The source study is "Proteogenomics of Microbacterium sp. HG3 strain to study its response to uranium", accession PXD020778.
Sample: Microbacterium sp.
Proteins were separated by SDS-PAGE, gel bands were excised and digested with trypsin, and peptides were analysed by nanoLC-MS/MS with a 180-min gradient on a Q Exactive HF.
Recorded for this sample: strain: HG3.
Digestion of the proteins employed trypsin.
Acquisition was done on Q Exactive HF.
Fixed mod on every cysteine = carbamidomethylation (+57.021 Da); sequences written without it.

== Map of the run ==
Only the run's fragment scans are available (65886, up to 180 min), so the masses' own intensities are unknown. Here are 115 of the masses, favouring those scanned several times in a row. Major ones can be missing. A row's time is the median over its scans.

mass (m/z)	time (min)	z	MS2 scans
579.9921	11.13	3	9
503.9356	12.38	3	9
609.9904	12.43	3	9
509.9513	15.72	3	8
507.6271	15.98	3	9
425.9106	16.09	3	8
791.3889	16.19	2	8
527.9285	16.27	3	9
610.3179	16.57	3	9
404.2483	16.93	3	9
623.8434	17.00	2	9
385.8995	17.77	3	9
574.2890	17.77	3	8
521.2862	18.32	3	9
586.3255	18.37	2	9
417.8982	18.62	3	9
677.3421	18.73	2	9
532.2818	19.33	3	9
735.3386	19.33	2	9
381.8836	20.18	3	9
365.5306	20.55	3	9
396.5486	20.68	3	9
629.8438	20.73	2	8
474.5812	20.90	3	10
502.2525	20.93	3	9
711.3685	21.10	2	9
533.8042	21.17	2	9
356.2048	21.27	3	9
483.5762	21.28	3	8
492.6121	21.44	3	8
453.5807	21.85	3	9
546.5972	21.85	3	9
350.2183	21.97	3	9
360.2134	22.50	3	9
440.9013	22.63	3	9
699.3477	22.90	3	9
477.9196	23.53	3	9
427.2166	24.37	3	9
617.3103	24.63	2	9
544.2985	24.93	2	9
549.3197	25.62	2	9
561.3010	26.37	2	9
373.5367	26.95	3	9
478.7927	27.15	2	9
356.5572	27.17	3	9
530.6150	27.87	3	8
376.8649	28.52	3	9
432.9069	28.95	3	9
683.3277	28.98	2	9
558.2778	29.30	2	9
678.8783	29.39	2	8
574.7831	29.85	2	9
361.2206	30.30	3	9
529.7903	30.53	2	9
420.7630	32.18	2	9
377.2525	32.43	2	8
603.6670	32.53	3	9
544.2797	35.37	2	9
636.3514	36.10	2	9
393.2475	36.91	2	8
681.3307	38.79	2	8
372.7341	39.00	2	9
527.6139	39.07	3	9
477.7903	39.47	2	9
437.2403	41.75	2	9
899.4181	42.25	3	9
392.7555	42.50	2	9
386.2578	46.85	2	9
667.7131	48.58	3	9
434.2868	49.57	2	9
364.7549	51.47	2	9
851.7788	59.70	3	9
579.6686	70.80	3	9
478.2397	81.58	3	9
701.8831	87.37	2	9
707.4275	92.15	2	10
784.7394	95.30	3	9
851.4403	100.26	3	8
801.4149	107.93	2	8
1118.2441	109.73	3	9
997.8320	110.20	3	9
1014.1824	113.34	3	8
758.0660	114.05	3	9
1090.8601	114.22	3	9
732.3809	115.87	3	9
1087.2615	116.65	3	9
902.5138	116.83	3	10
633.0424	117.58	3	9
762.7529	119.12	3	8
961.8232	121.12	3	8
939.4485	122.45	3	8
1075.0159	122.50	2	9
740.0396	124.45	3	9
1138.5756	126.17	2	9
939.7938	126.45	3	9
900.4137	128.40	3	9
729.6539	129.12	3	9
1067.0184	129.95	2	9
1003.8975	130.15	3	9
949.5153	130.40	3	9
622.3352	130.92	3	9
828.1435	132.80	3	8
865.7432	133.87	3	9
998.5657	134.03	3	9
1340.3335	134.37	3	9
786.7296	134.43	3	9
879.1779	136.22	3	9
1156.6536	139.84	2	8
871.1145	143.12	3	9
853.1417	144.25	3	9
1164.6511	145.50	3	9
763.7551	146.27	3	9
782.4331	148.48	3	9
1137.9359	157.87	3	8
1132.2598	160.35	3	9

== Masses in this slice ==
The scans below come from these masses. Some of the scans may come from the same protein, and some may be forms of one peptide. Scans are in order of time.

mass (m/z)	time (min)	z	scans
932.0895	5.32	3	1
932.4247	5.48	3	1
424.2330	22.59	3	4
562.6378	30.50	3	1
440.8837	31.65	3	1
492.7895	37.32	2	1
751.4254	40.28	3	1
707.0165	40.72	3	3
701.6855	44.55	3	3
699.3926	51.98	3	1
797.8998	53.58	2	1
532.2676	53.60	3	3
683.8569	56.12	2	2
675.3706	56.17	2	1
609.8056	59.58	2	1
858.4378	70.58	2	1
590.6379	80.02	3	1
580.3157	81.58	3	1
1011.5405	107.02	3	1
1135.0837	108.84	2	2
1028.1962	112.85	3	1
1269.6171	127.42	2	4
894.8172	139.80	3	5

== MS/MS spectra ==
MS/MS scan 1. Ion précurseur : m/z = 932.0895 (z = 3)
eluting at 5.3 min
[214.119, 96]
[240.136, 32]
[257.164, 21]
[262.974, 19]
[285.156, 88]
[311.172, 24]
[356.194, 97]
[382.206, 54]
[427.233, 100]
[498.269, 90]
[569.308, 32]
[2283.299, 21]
Peak assignments:
- b3, 214.12
- a4, 257.16
- b4, 285.16
- b5, 356.19
- b6, 427.23
- b7, 498.27
- b8, 569.31
Peptide candidates:
1) AAAAAAAAAGGGGGGGGGGGSQGSGGWCRPHGGGK	0.60
2) something else	0.40

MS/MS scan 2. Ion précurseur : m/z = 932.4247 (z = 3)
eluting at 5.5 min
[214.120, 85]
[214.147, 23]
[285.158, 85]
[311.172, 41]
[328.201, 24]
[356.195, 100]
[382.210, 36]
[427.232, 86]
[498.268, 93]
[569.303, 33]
Peak assignments:
- b3, 214.12
- b4, 285.16
- a5, 328.20
- b5, 356.20
- b6, 427.23
- b7, 498.27
- b8, 569.30
Peptide candidates:
1) AAAAAAAAAGGGGGGGGGGGSQGSGGWCRPHGGGK as its M+1 isotope	0.60
2) something else	0.40

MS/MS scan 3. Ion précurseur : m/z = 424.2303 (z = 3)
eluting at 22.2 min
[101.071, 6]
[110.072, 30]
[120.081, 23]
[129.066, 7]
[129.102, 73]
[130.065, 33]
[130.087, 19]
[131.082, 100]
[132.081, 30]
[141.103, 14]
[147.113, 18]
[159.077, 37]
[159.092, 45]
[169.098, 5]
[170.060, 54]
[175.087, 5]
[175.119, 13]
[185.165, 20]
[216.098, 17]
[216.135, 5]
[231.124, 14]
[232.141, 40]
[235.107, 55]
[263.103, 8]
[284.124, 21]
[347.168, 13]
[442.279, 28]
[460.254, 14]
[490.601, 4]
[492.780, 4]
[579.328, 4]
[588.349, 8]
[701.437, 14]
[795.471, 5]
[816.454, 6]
Peak assignments:
- a2, 131.08
- b2, 159.08
- y1, 175.12
- b3, 216.10
- y2, 232.14
- internal PAD, 284.12
- y3, 347.17
- y4, 460.25
- y9++, 492.78
- y5, 588.35
- y6, 701.44
- y7, 816.45
Peptide candidates:
1) SAGAPADIKLN(+0.98)GR	0.99
Source protein: Flagellar motor switch protein FliN (fliN, A0AAJ5VCW2, Microbacterium maritypicum)

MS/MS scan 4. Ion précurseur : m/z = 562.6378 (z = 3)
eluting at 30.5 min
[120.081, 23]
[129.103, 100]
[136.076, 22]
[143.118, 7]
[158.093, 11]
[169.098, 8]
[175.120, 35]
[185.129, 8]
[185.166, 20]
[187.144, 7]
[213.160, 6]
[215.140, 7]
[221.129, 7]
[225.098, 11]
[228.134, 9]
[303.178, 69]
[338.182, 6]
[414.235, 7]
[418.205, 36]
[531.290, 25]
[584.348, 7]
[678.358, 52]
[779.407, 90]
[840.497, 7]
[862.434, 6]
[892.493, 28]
Peak assignments:
- imm(F), 120.08
- y1-NH3, 158.09
- b2-NH3, 169.10
- y1, 175.12
- internal LT-CO, 187.14
- internal LT, 215.14
- y3, 303.18
- b4, 414.24
- y4, 418.21
- y5, 531.29
- y6, 678.36
- y7, 779.41
- y8, 892.49
Peptide candidates:
1) KGIDKDHLTFLDAGR	0.99

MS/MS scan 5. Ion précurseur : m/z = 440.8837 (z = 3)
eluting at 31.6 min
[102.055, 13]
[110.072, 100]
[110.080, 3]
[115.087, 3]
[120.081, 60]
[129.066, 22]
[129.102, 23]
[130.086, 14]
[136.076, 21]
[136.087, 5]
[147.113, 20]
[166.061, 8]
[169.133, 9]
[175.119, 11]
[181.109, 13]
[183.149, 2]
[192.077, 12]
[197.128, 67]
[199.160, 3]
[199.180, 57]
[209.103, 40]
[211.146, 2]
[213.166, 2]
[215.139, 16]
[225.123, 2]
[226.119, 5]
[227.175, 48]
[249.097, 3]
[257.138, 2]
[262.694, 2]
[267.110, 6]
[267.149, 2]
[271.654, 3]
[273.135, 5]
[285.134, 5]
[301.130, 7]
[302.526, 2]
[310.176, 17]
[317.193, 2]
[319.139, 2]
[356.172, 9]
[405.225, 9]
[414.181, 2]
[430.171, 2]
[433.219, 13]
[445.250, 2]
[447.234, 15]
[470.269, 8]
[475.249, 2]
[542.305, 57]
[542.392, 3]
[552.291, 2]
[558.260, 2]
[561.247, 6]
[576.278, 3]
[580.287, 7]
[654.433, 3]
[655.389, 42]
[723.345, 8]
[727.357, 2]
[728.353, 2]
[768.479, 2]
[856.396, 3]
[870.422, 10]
Peak assignments:
- a1, 102.06
- imm(H), 110.07
- imm(F), 120.08
- y1-H2O, 129.10
- y1-NH3, 130.09
- imm(Y), 136.08
- y1, 147.11
- a2, 215.14
- b2-H2O, 225.12
- b4++, 226.12
- y2, 310.18
- internal AHF, 356.17
- internal EHY, 430.17
- b4-H2O, 433.22
- y3, 447.23
- internal HFFE, 561.25
- y4, 576.28
- b5-H2O, 580.29
- y5, 723.35
- b6-H2O, 727.36
- b7-H2O, 856.40
- y6, 870.42
Peptide candidates:
1) EIAHFFEHYK	0.99
Source protein: Inorganic diphosphatase (NMQ05_02830, A0ACD4B822, Microbacterium maritypicum)

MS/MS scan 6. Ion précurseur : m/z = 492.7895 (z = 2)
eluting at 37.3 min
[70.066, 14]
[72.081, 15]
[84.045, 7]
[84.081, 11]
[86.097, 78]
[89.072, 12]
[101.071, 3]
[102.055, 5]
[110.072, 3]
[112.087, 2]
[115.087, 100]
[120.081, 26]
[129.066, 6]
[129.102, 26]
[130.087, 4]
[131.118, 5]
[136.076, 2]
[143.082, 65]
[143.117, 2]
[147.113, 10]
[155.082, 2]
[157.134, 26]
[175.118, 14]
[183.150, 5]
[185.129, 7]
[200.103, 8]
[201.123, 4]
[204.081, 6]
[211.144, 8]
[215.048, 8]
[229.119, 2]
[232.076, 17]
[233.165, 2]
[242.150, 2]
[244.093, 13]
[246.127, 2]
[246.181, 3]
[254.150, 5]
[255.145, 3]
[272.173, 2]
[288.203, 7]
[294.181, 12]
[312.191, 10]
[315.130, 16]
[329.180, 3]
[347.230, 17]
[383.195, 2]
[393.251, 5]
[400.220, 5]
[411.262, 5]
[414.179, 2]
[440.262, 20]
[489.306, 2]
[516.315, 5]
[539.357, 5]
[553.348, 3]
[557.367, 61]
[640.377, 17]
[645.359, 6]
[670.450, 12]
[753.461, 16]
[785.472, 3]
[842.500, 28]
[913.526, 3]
Peak assignments:
- imm(P), 70.07
- imm(V), 72.08
- imm(K-NH3), 84.08
- imm(L/I), 86.10
- internal AG-CO, 101.07
- a2, 115.09
- internal AG, 129.07
- y1-H2O, 129.10
- y1-NH3, 130.09
- b2, 143.08
- y1, 147.11
- internal IP-CO, 183.15
- b3, 200.10
- internal TV, 201.12
- internal IP, 211.14
- internal DI, 229.12
- internal AGD, 244.09
- y2, 246.18
- internal PLT-H2O, 294.18
- internal PLT, 312.19
- b4, 315.13
- y3, 347.23
- internal GDIP, 383.20
- internal PLTV, 411.26
- y5-H2O, 539.36
- y5, 557.37
- y6, 670.45
- y7, 785.47
- y8, 842.50
Peptide candidates:
1) AAGDIPLTVK	0.99

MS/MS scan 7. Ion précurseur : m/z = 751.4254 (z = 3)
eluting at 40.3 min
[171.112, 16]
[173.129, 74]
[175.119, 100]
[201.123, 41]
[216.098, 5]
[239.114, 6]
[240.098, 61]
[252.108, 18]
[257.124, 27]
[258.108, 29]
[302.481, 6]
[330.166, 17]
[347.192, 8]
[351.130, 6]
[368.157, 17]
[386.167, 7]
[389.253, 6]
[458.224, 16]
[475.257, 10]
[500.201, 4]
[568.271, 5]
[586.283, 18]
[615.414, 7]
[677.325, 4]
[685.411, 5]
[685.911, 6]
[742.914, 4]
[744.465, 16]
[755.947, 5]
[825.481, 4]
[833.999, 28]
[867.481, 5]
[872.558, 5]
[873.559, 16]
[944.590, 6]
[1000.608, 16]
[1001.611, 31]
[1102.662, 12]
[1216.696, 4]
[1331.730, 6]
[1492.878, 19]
Peak assignments:
- a2, 173.13
- y1, 175.12
- b2, 201.12
- internal EQ-H2O, 240.10
- internal QQ, 257.12
- internal EQ, 258.11
- b3, 330.17
- y6-NH3++, 347.19
- internal EQQ-H2O, 368.16
- internal EQQ, 386.17
- b4, 458.22
- b5-H2O, 568.27
- b5, 586.28
- y12++, 685.41
- y12++ M+1, 685.91
- y15-NH3++, 825.48
- y15++, 834.00
Peptide candidates:
1) SIEQQPSLPPVLRPANPPRR	0.90
Source protein: UDP-N-acetylmuramoyl-L-alanyl-D-glutamate--2, 6-diaminopimelate ligase (NMQ05_10660, A0ACD4B1X1, Microbacterium maritypicum)

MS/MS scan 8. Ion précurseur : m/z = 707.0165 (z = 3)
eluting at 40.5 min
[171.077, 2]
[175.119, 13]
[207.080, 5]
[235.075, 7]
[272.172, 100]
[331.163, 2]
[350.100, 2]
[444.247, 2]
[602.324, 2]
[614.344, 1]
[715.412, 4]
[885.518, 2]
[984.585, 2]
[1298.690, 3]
Peak assignments:
- b2-CH4SO, 171.08
- y1, 175.12
- a2, 207.08
- b2, 235.08
- y2, 272.17
- internal SKD, 331.16
- b3, 350.10
- internal LSKD, 444.25
- y5, 602.32
- y6, 715.41
- y8, 885.52
- y9, 984.59
Peptide candidates:
1) M(+15.99)SDEAGGDDKLVAVLSKDPR	0.90
Source protein: Inorganic diphosphatase (NMQ05_02830, A0ACD4B822, Microbacterium maritypicum)

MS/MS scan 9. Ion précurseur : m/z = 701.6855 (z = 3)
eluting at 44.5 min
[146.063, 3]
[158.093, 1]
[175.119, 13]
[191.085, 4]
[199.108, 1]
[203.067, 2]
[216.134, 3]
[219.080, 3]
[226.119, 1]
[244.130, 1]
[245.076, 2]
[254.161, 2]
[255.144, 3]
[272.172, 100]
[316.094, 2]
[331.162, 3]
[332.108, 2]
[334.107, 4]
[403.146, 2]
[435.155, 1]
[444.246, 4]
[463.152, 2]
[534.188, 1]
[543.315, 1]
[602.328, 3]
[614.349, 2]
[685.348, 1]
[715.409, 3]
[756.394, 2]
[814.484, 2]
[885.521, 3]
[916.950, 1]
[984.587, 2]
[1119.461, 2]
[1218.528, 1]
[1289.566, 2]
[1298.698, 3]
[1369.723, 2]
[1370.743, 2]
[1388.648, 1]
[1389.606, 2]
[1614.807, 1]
Compared with scan 8, this peptide measures about 15.99 Da lighter. The peaks in common include scan 8's y1, y2, y5, y6, y8 and y9. Shifted by that mass: scan 8's b2 to 219.08, b3 to 334.11.
Peak assignments:
- y1-NH3, 158.09
- y1, 175.12
- a2, 191.09
- internal SD, 203.07
- internal SK, 216.13
- b2, 219.08
- internal DK, 244.13
- internal DE, 245.08
- y2-H2O, 254.16
- y2-NH3, 255.14
- y2, 272.17
- b3-H2O, 316.09
- internal SKD, 331.16
- internal SDE, 332.11
- b3, 334.11
- internal SDEA, 403.15
- a4, 435.16
- internal LSKD, 444.25
- b4, 463.15
- b5, 534.19
- y5, 602.33
- y6, 715.41
- y7, 814.48
- y8, 885.52
- y9, 984.59
- b11, 1119.46
- b12, 1218.53
- b13, 1289.57
- b14, 1388.65
Peptide candidates:
1) MSDEAGGDDKLVAVLSKDPR	0.99
Source protein: Inorganic diphosphatase (NMQ05_02830, A0ACD4B822, Microbacterium maritypicum)

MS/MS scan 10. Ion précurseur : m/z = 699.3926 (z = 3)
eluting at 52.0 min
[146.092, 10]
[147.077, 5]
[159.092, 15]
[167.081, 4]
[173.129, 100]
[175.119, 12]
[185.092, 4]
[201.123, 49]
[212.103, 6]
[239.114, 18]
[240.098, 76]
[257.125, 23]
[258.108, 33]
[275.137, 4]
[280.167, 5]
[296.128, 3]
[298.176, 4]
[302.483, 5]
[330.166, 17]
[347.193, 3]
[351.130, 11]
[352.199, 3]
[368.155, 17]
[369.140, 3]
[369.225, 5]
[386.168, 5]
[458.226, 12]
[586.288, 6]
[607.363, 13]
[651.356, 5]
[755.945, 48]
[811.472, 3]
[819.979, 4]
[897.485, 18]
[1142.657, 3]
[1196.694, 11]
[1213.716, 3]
Relative to scan 7, the neutral mass is about 156.10 Da lighter. Recurring here: that scan's b2, b3, b4, b5 and y1. Moved by the same mass, divided by the ion's charge: scan 7's y12++ to 607.36 (y11++ here), y15++ to 755.95 (y14++ here).
Peak assignments:
- internal PS-H2O, 167.08
- a2, 173.13
- y1, 175.12
- internal PS, 185.09
- b2, 201.12
- internal NP, 212.10
- internal EQ-H2O, 240.10
- internal QQ, 257.13
- internal EQ, 258.11
- internal PSL-H2O, 280.17
- internal PSL, 298.18
- b3, 330.17
- y3-NH3, 352.20
- internal EQQ-H2O, 368.16
- y3, 369.23
- internal EQQ, 386.17
- b4, 458.23
- b5, 586.29
- y11++, 607.36
- y6, 651.36
- y14++, 755.95
- y15-NH3++, 811.47
- y15++, 819.98
- y11-NH3, 1196.69
- y11, 1213.72
Peptide candidates:
1) SIEQQPSLPPVLRPANPPR	0.90
Source protein: UDP-N-acetylmuramoyl-L-alanyl-D-glutamate--2, 6-diaminopimelate ligase (NMQ05_10660, A0ACD4B1X1, Microbacterium maritypicum)

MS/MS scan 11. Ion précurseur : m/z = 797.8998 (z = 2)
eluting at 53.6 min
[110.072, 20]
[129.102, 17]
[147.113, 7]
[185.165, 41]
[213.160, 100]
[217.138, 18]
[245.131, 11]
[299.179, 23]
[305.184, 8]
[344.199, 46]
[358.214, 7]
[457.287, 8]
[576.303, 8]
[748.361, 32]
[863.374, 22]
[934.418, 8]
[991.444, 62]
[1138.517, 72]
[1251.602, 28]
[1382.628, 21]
Peak assignments:
- y1-H2O, 129.10
- y1, 147.11
- a2, 185.17
- b2, 213.16
- internal LM-CO, 217.14
- internal LM, 245.13
- y3, 305.18
- b3, 344.20
- internal LML, 358.21
- b4, 457.29
- y5, 576.30
- y7, 748.36
- y8, 863.37
- y9, 934.42
- y10, 991.44
- y11, 1138.52
- y12, 1251.60
- y13, 1382.63
Peptide candidates:
1) VLMLFGADGDRDASK	0.99
Source protein: UDP-N-acetylmuramoyl-L-alanyl-D-glutamate--2, 6-diaminopimelate ligase (NMQ05_10660, A0ACD4B1X1, Microbacterium maritypicum)

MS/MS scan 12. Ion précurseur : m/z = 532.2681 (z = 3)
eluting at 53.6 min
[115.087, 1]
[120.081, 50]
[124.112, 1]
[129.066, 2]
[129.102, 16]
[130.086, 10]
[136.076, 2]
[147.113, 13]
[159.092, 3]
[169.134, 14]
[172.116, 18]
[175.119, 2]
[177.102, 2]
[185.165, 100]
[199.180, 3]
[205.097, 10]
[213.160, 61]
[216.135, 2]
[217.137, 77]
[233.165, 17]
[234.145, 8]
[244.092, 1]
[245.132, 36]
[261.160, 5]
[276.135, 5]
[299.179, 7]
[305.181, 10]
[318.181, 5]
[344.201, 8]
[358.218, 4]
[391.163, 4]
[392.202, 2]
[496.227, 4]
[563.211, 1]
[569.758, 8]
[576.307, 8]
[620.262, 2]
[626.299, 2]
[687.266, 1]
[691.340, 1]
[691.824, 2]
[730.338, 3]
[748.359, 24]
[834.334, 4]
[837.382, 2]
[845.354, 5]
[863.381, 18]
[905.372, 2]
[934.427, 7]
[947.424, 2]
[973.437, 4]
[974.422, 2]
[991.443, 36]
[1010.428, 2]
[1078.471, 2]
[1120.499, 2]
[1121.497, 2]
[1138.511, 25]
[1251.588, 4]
The same neutral mass as scan 11, in a different charge state and at about the same time. Shared peaks include scan 11's y3, y5, y7, y8, y9, y10, y11 and y12.
Peak assignments:
- imm(F), 120.08
- internal GA, 129.07
- y1-H2O, 129.10
- y1-NH3, 130.09
- y1, 147.11
- internal FG-CO, 177.10
- a2, 185.17
- internal FG, 205.10
- b2, 213.16
- y2-H2O, 216.14
- internal LM-CO, 217.14
- internal LF-CO, 233.17
- y2, 234.15
- internal GAD, 244.09
- internal LM, 245.13
- internal LF, 261.16
- internal FGA, 276.14
- y3, 305.18
- internal LFG, 318.18
- b3, 344.20
- internal LML, 358.22
- internal FGAD, 391.16
- internal MLF, 392.20
- y10++, 496.23
- y11++, 569.76
- y5, 576.31
- y12++, 626.30
- y6, 691.34
- y13++, 691.82
- y7, 748.36
- y8, 863.38
- y9, 934.43
- y10-H2O, 973.44
- y10-NH3, 974.42
- y10, 991.44
- y11-H2O, 1120.50
- y11-NH3, 1121.50
- y11, 1138.51
- y12, 1251.59
Peptide candidates:
1) VLMLFGADGDRDASK	0.99
Source protein: UDP-N-acetylmuramoyl-L-alanyl-D-glutamate--2, 6-diaminopimelate ligase (NMQ05_10660, A0ACD4B1X1, Microbacterium maritypicum)

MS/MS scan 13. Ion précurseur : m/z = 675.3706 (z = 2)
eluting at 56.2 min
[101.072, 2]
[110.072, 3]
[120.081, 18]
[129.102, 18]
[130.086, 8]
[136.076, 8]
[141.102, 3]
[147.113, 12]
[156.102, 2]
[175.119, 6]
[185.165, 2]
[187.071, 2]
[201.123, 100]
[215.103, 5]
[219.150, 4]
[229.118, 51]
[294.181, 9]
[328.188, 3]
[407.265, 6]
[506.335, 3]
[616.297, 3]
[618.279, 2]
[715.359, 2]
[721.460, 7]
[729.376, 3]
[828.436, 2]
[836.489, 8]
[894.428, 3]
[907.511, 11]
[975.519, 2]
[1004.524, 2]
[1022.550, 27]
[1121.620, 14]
Peak assignments:
- imm(F), 120.08
- y1-H2O, 129.10
- y1-NH3, 130.09
- y1, 147.11
- internal DA, 187.07
- a2, 201.12
- internal VD, 215.10
- b2, 229.12
- y2, 294.18
- b3, 328.19
- y3, 407.27
- y4, 506.34
- y6, 721.46
- y7, 836.49
- y9, 1022.55
- y10, 1121.62
Peptide candidates:
1) DIVDADSKVLFK	0.99

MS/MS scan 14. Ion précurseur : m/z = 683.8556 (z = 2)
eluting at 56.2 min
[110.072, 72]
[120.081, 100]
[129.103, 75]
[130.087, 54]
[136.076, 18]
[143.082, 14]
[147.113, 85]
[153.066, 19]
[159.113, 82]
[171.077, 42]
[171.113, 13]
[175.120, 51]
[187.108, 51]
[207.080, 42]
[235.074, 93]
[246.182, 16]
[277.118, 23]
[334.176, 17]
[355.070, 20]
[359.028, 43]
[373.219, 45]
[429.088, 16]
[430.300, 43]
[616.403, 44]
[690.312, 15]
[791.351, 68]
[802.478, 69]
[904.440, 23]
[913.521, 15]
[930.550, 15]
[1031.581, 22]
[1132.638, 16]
Peak assignments:
- y1-H2O, 129.10
- y1-NH3, 130.09
- y1, 147.11
- b2-CH4SO, 171.08
- a2, 207.08
- b2, 235.07
- y2, 246.18
- y4, 430.30
- y6, 616.40
- y7, 802.48
- y8-NH3, 913.52
- y8, 930.55
- y9, 1031.58
- y10, 1132.64
Peptide candidates:
1) M(+15.99)STTQWSVALVK	0.99
Probable co-eluting peptide: SVFELTDSDPTR, charge 2, m/z 683.83; its peaks: y1 175.12, b2 187.11, b3 334.18, y3 373.22, y7 791.35, y8 904.44

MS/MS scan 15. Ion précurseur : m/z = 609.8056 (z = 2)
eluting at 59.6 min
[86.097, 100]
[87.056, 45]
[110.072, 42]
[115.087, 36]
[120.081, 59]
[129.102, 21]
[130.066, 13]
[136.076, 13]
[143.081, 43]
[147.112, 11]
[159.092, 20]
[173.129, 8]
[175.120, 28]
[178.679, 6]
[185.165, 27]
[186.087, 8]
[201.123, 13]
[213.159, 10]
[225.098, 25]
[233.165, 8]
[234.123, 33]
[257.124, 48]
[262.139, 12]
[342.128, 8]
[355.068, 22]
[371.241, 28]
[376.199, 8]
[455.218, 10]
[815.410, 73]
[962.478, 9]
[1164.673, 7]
Peak assignments:
- imm(L/I), 86.10
- imm(N), 87.06
- a2, 115.09
- imm(F), 120.08
- y1-H2O, 129.10
- b2, 143.08
- y1, 147.11
- internal LV-CO, 185.17
- internal AN, 186.09
- internal LV, 213.16
- b3, 257.12
- y2, 262.14
- internal PED, 342.13
- y7, 815.41
- y8, 962.48
Peptide candidates:
1) AANFPEDLVDK	0.99

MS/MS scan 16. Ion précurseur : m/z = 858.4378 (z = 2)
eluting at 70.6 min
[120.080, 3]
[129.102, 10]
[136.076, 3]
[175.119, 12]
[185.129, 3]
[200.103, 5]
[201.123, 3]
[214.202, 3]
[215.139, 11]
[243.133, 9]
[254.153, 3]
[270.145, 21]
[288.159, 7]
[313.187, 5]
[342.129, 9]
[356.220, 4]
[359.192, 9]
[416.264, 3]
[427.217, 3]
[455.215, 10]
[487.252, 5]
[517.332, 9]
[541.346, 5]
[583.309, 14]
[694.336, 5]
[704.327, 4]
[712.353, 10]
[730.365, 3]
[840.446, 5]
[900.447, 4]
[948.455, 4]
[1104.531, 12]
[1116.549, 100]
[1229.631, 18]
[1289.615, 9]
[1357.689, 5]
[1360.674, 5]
Peak assignments:
- y1, 175.12
- internal LA, 185.13
- internal AQ, 200.10
- internal SL, 201.12
- b3-H2O, 270.15
- b3, 288.16
- internal LAQ, 313.19
- b4, 359.19
- b5, 487.25
- b6-NH3, 583.31
- y6, 704.33
- y8, 948.46
- y10, 1116.55
- y11, 1229.63
- y12, 1357.69
Peptide candidates:
1) SSLAQLPALMQESGQR	0.90

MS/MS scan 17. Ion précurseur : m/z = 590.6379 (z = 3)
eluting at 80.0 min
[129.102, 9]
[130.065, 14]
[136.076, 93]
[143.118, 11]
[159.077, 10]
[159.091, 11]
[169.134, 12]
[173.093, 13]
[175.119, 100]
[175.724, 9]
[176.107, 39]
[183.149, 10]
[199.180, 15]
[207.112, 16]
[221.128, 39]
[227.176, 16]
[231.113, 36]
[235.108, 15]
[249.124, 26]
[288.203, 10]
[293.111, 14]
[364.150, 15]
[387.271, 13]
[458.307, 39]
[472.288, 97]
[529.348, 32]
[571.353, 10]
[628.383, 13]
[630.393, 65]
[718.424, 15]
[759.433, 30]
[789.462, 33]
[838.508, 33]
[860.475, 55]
Peak assignments:
- imm(Y), 136.08
- internal TA, 173.09
- y1, 175.12
- internal AY-CO, 207.11
- a2, 221.13
- b2-H2O, 231.11
- internal AY, 235.11
- b2, 249.12
- y2, 288.20
- internal YE, 293.11
- internal AYE, 364.15
- y3, 387.27
- y4, 458.31
- y5, 529.35
- y6, 630.39
- y7, 759.43
- y8, 860.48
Peptide candidates:
1) FTAYEVAQTETAAVLR	0.99

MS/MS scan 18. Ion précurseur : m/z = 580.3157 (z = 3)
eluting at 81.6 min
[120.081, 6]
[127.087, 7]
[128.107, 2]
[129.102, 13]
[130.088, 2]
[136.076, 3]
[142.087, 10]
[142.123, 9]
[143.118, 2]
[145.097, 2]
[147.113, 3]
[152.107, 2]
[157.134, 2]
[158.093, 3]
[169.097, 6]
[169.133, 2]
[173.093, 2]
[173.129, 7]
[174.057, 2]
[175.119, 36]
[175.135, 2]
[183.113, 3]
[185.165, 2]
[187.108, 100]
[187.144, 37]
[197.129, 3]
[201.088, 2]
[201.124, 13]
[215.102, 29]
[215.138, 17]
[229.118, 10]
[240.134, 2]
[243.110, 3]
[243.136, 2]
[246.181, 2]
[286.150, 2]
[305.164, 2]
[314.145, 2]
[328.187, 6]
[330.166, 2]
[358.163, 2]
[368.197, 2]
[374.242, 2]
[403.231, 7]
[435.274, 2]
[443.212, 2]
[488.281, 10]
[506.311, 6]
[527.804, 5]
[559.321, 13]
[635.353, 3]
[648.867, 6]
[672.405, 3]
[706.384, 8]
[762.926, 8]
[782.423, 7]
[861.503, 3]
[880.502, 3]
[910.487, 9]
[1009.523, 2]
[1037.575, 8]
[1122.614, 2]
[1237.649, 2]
Peak assignments:
- y1-NH3, 158.09
- y1, 175.12
- a2, 187.11
- internal LD-CO, 201.12
- b2, 215.10
- internal LD, 229.12
- internal LE, 243.14
- b3, 328.19
- internal DLE, 358.16
- y3, 403.23
- b4, 443.21
- y9++, 527.80
- y11++, 648.87
- y12++, 706.38
- y13++, 762.93
- y9-NH3, 1037.58
Peptide candidates:
1) DVLDLEPGRIVELDR	0.85
2) something else	0.15
Source protein: Flagellar motor switch protein FliN (fliN, A0AAJ5VCW2, Microbacterium maritypicum)
Probable co-eluting peptide: LTIEDEKQFEALFR, charge 3, m/z 580.30; its peaks: b2 215.14, y3 435.27, y4 506.31, y5 635.35, y6 782.42

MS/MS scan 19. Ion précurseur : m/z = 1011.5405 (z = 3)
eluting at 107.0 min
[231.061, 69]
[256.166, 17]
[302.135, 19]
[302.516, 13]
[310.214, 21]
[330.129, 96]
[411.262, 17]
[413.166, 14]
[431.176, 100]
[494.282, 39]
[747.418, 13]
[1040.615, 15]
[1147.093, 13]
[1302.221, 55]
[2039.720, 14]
Peak assignments:
- b2, 231.06
- a3, 302.14
- internal PVL, 310.21
- b3, 330.13
- internal TPVL, 411.26
- b4-H2O, 413.17
- b4, 431.18
- y3, 494.28
Peptide candidates:
1) DDVTPVLTGVQLEVSGQTLSLVATDRYR	0.60
2) something else	0.40

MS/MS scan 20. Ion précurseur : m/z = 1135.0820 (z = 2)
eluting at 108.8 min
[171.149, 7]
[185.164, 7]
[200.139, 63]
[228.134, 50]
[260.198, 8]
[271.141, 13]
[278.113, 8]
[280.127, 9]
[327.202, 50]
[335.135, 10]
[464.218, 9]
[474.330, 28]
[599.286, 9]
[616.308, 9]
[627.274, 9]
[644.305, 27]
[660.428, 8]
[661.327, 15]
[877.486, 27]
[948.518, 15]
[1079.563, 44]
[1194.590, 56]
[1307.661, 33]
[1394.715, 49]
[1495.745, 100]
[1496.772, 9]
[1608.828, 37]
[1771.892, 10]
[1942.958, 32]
Peak assignments:
- a2, 200.14
- b2, 228.13
- y2, 260.20
- internal VGN, 271.14
- internal NY, 278.11
- b3, 327.20
- internal GNY, 335.14
- y4, 474.33
- b6-NH3, 644.31
- y6, 660.43
- b6, 661.33
- y8, 877.49
- y9, 948.52
- y10, 1079.56
- y11, 1194.59
- y12, 1307.66
- y13, 1394.72
- y14, 1495.75
- y15, 1608.83
- y16, 1771.89
- y18, 1942.96
Peptide candidates:
1) NLVGNYITSLDMAGCSVTLLK	0.99
Source protein: phosphoenolpyruvate--glycerone phosphotransferase (dhaK, A0AAJ6AQX5, Microbacterium maritypicum)

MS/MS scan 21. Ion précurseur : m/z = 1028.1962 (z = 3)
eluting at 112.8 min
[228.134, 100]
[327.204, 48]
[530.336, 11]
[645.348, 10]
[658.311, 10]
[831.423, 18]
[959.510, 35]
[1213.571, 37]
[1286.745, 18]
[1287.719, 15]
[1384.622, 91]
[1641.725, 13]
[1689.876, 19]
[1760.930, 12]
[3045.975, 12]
Peak assignments:
- b2, 228.13
- b3, 327.20
- y4, 530.34
- y5, 645.35
- y7, 831.42
- y8, 959.51
- y11, 1286.75
- y15, 1689.88
- y16, 1760.93
Peptide candidates:
1) NLVGNYITSLDMAGCSVTLLKADDELLR as its M+1 isotope	0.85
2) something else	0.15
Source protein: phosphoenolpyruvate--glycerone phosphotransferase (dhaK, A0AAJ6AQX5, Microbacterium maritypicum)

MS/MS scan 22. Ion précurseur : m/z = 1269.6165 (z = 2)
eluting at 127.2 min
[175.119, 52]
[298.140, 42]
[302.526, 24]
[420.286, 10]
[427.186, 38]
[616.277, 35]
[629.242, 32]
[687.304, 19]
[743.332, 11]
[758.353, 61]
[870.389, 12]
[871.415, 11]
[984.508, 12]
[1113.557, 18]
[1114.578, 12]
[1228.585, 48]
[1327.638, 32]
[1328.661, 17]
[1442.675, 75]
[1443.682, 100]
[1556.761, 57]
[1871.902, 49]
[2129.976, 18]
Peak assignments:
- y1, 175.12
- internal PAE, 298.14
- y4, 616.28
- internal PAEDTD, 629.24
- y5, 687.30
- y6, 758.35
- b9, 870.39
- y7, 871.42
- y8, 984.51
- y9, 1113.56
- y10, 1228.59
- y11, 1327.64
- y12, 1442.68
- y12 M+1, 1443.68
Peptide candidates:
1) AGLPAEDTDLIDVDELIAAYYDR	0.60
2) AGLPAEESDLIDVDELIAAYYDR	0.40

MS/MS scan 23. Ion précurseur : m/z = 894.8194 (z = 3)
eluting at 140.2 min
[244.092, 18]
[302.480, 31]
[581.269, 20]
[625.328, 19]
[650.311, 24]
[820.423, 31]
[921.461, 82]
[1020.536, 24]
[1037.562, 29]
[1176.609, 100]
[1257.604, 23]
Peak assignments:
- internal DQ, 244.09
- b6, 625.33
- y6, 650.31
- y8, 820.42
- y9, 921.46
- y10, 1020.54
- b10, 1037.56
- y12, 1176.61
Peptide candidates:
1) TSVSHLLEGILDQIGVVTGLSSTAER	0.90
Source protein: UDP-N-acetylmuramoyl-L-alanyl-D-glutamate--2, 6-diaminopimelate ligase (NMQ05_10660, A0ACD4B1X1, Microbacterium maritypicum)

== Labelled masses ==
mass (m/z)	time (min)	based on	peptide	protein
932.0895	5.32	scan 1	AAAAAAAAAGGGGGGGGGGGSQGSGGWCRPHGGGK (uncertain)	-
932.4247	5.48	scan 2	AAAAAAAAAGGGGGGGGGGGSQGSGGWCRPHGGGK as its M+1 isotope (uncertain)	-
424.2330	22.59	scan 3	SAGAPADIKLN(+0.98)GR	fliN
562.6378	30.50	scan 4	KGIDKDHLTFLDAGR	-
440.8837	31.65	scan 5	EIAHFFEHYK	Inorganic diphosphatase (A0ACD4B822)
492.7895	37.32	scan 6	AAGDIPLTVK	-
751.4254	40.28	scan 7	SIEQQPSLPPVLRPANPPRR	UDP-N-acetylmuramoyl-L-alanyl-D-glutamate--2, 6-diaminopimelate ligase (A0ACD4B1X1)
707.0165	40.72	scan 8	M(+15.99)SDEAGGDDKLVAVLSKDPR	Inorganic diphosphatase (A0ACD4B822)
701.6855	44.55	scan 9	MSDEAGGDDKLVAVLSKDPR	Inorganic diphosphatase (A0ACD4B822)
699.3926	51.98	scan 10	SIEQQPSLPPVLRPANPPR	UDP-N-acetylmuramoyl-L-alanyl-D-glutamate--2, 6-diaminopimelate ligase (A0ACD4B1X1)
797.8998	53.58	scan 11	VLMLFGADGDRDASK	UDP-N-acetylmuramoyl-L-alanyl-D-glutamate--2, 6-diaminopimelate ligase (A0ACD4B1X1)
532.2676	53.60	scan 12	VLMLFGADGDRDASK	UDP-N-acetylmuramoyl-L-alanyl-D-glutamate--2, 6-diaminopimelate ligase (A0ACD4B1X1)
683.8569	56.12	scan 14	M(+15.99)STTQWSVALVK	-
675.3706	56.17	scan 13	DIVDADSKVLFK	-
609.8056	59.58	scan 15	AANFPEDLVDK	-
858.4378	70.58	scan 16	SSLAQLPALMQESGQR	-
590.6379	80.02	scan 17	FTAYEVAQTETAAVLR	-
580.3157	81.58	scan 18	DVLDLEPGRIVELDR	fliN
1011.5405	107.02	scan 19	DDVTPVLTGVQLEVSGQTLSLVATDRYR (uncertain)	-
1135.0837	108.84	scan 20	NLVGNYITSLDMAGCSVTLLK	dhaK
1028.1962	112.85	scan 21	NLVGNYITSLDMAGCSVTLLKADDELLR as its M+1 isotope	dhaK
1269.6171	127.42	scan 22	AGLPAEDTDLIDVDELIAAYYDR (uncertain)	-
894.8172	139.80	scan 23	TSVSHLLEGILDQIGVVTGLSSTAER	UDP-N-acetylmuramoyl-L-alanyl-D-glutamate--2, 6-diaminopimelate ligase (A0ACD4B1X1)

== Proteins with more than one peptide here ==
- Scans 3 and 18: 2 peptides of Flagellar motor switch protein FliN (fliN, A0AAJ5VCW2, Microbacterium maritypicum). These scans cover residues 165-192 of its 219 residues.
- Scans 5, 8 and 9: 2 peptides of Inorganic diphosphatase (NMQ05_02830, A0ACD4B822, Microbacterium maritypicum). These scans cover residues 83-102 and 119-128 of its 163 residues.
- Scans 7, 10, 11, 12 and 23: 4 peptides of UDP-N-acetylmuramoyl-L-alanyl-D-glutamate--2, 6-diaminopimelate ligase (NMQ05_10660, A0ACD4B1X1, Microbacterium maritypicum). These scans cover residues 2-21, 140-165 and 406-420 of its 540 residues.
- Scans 20 and 21: 2 peptides of phosphoenolpyruvate--glycerone phosphotransferase (dhaK, A0AAJ6AQX5, Microbacterium maritypicum). These scans cover residues 288-315 of its 330 residues.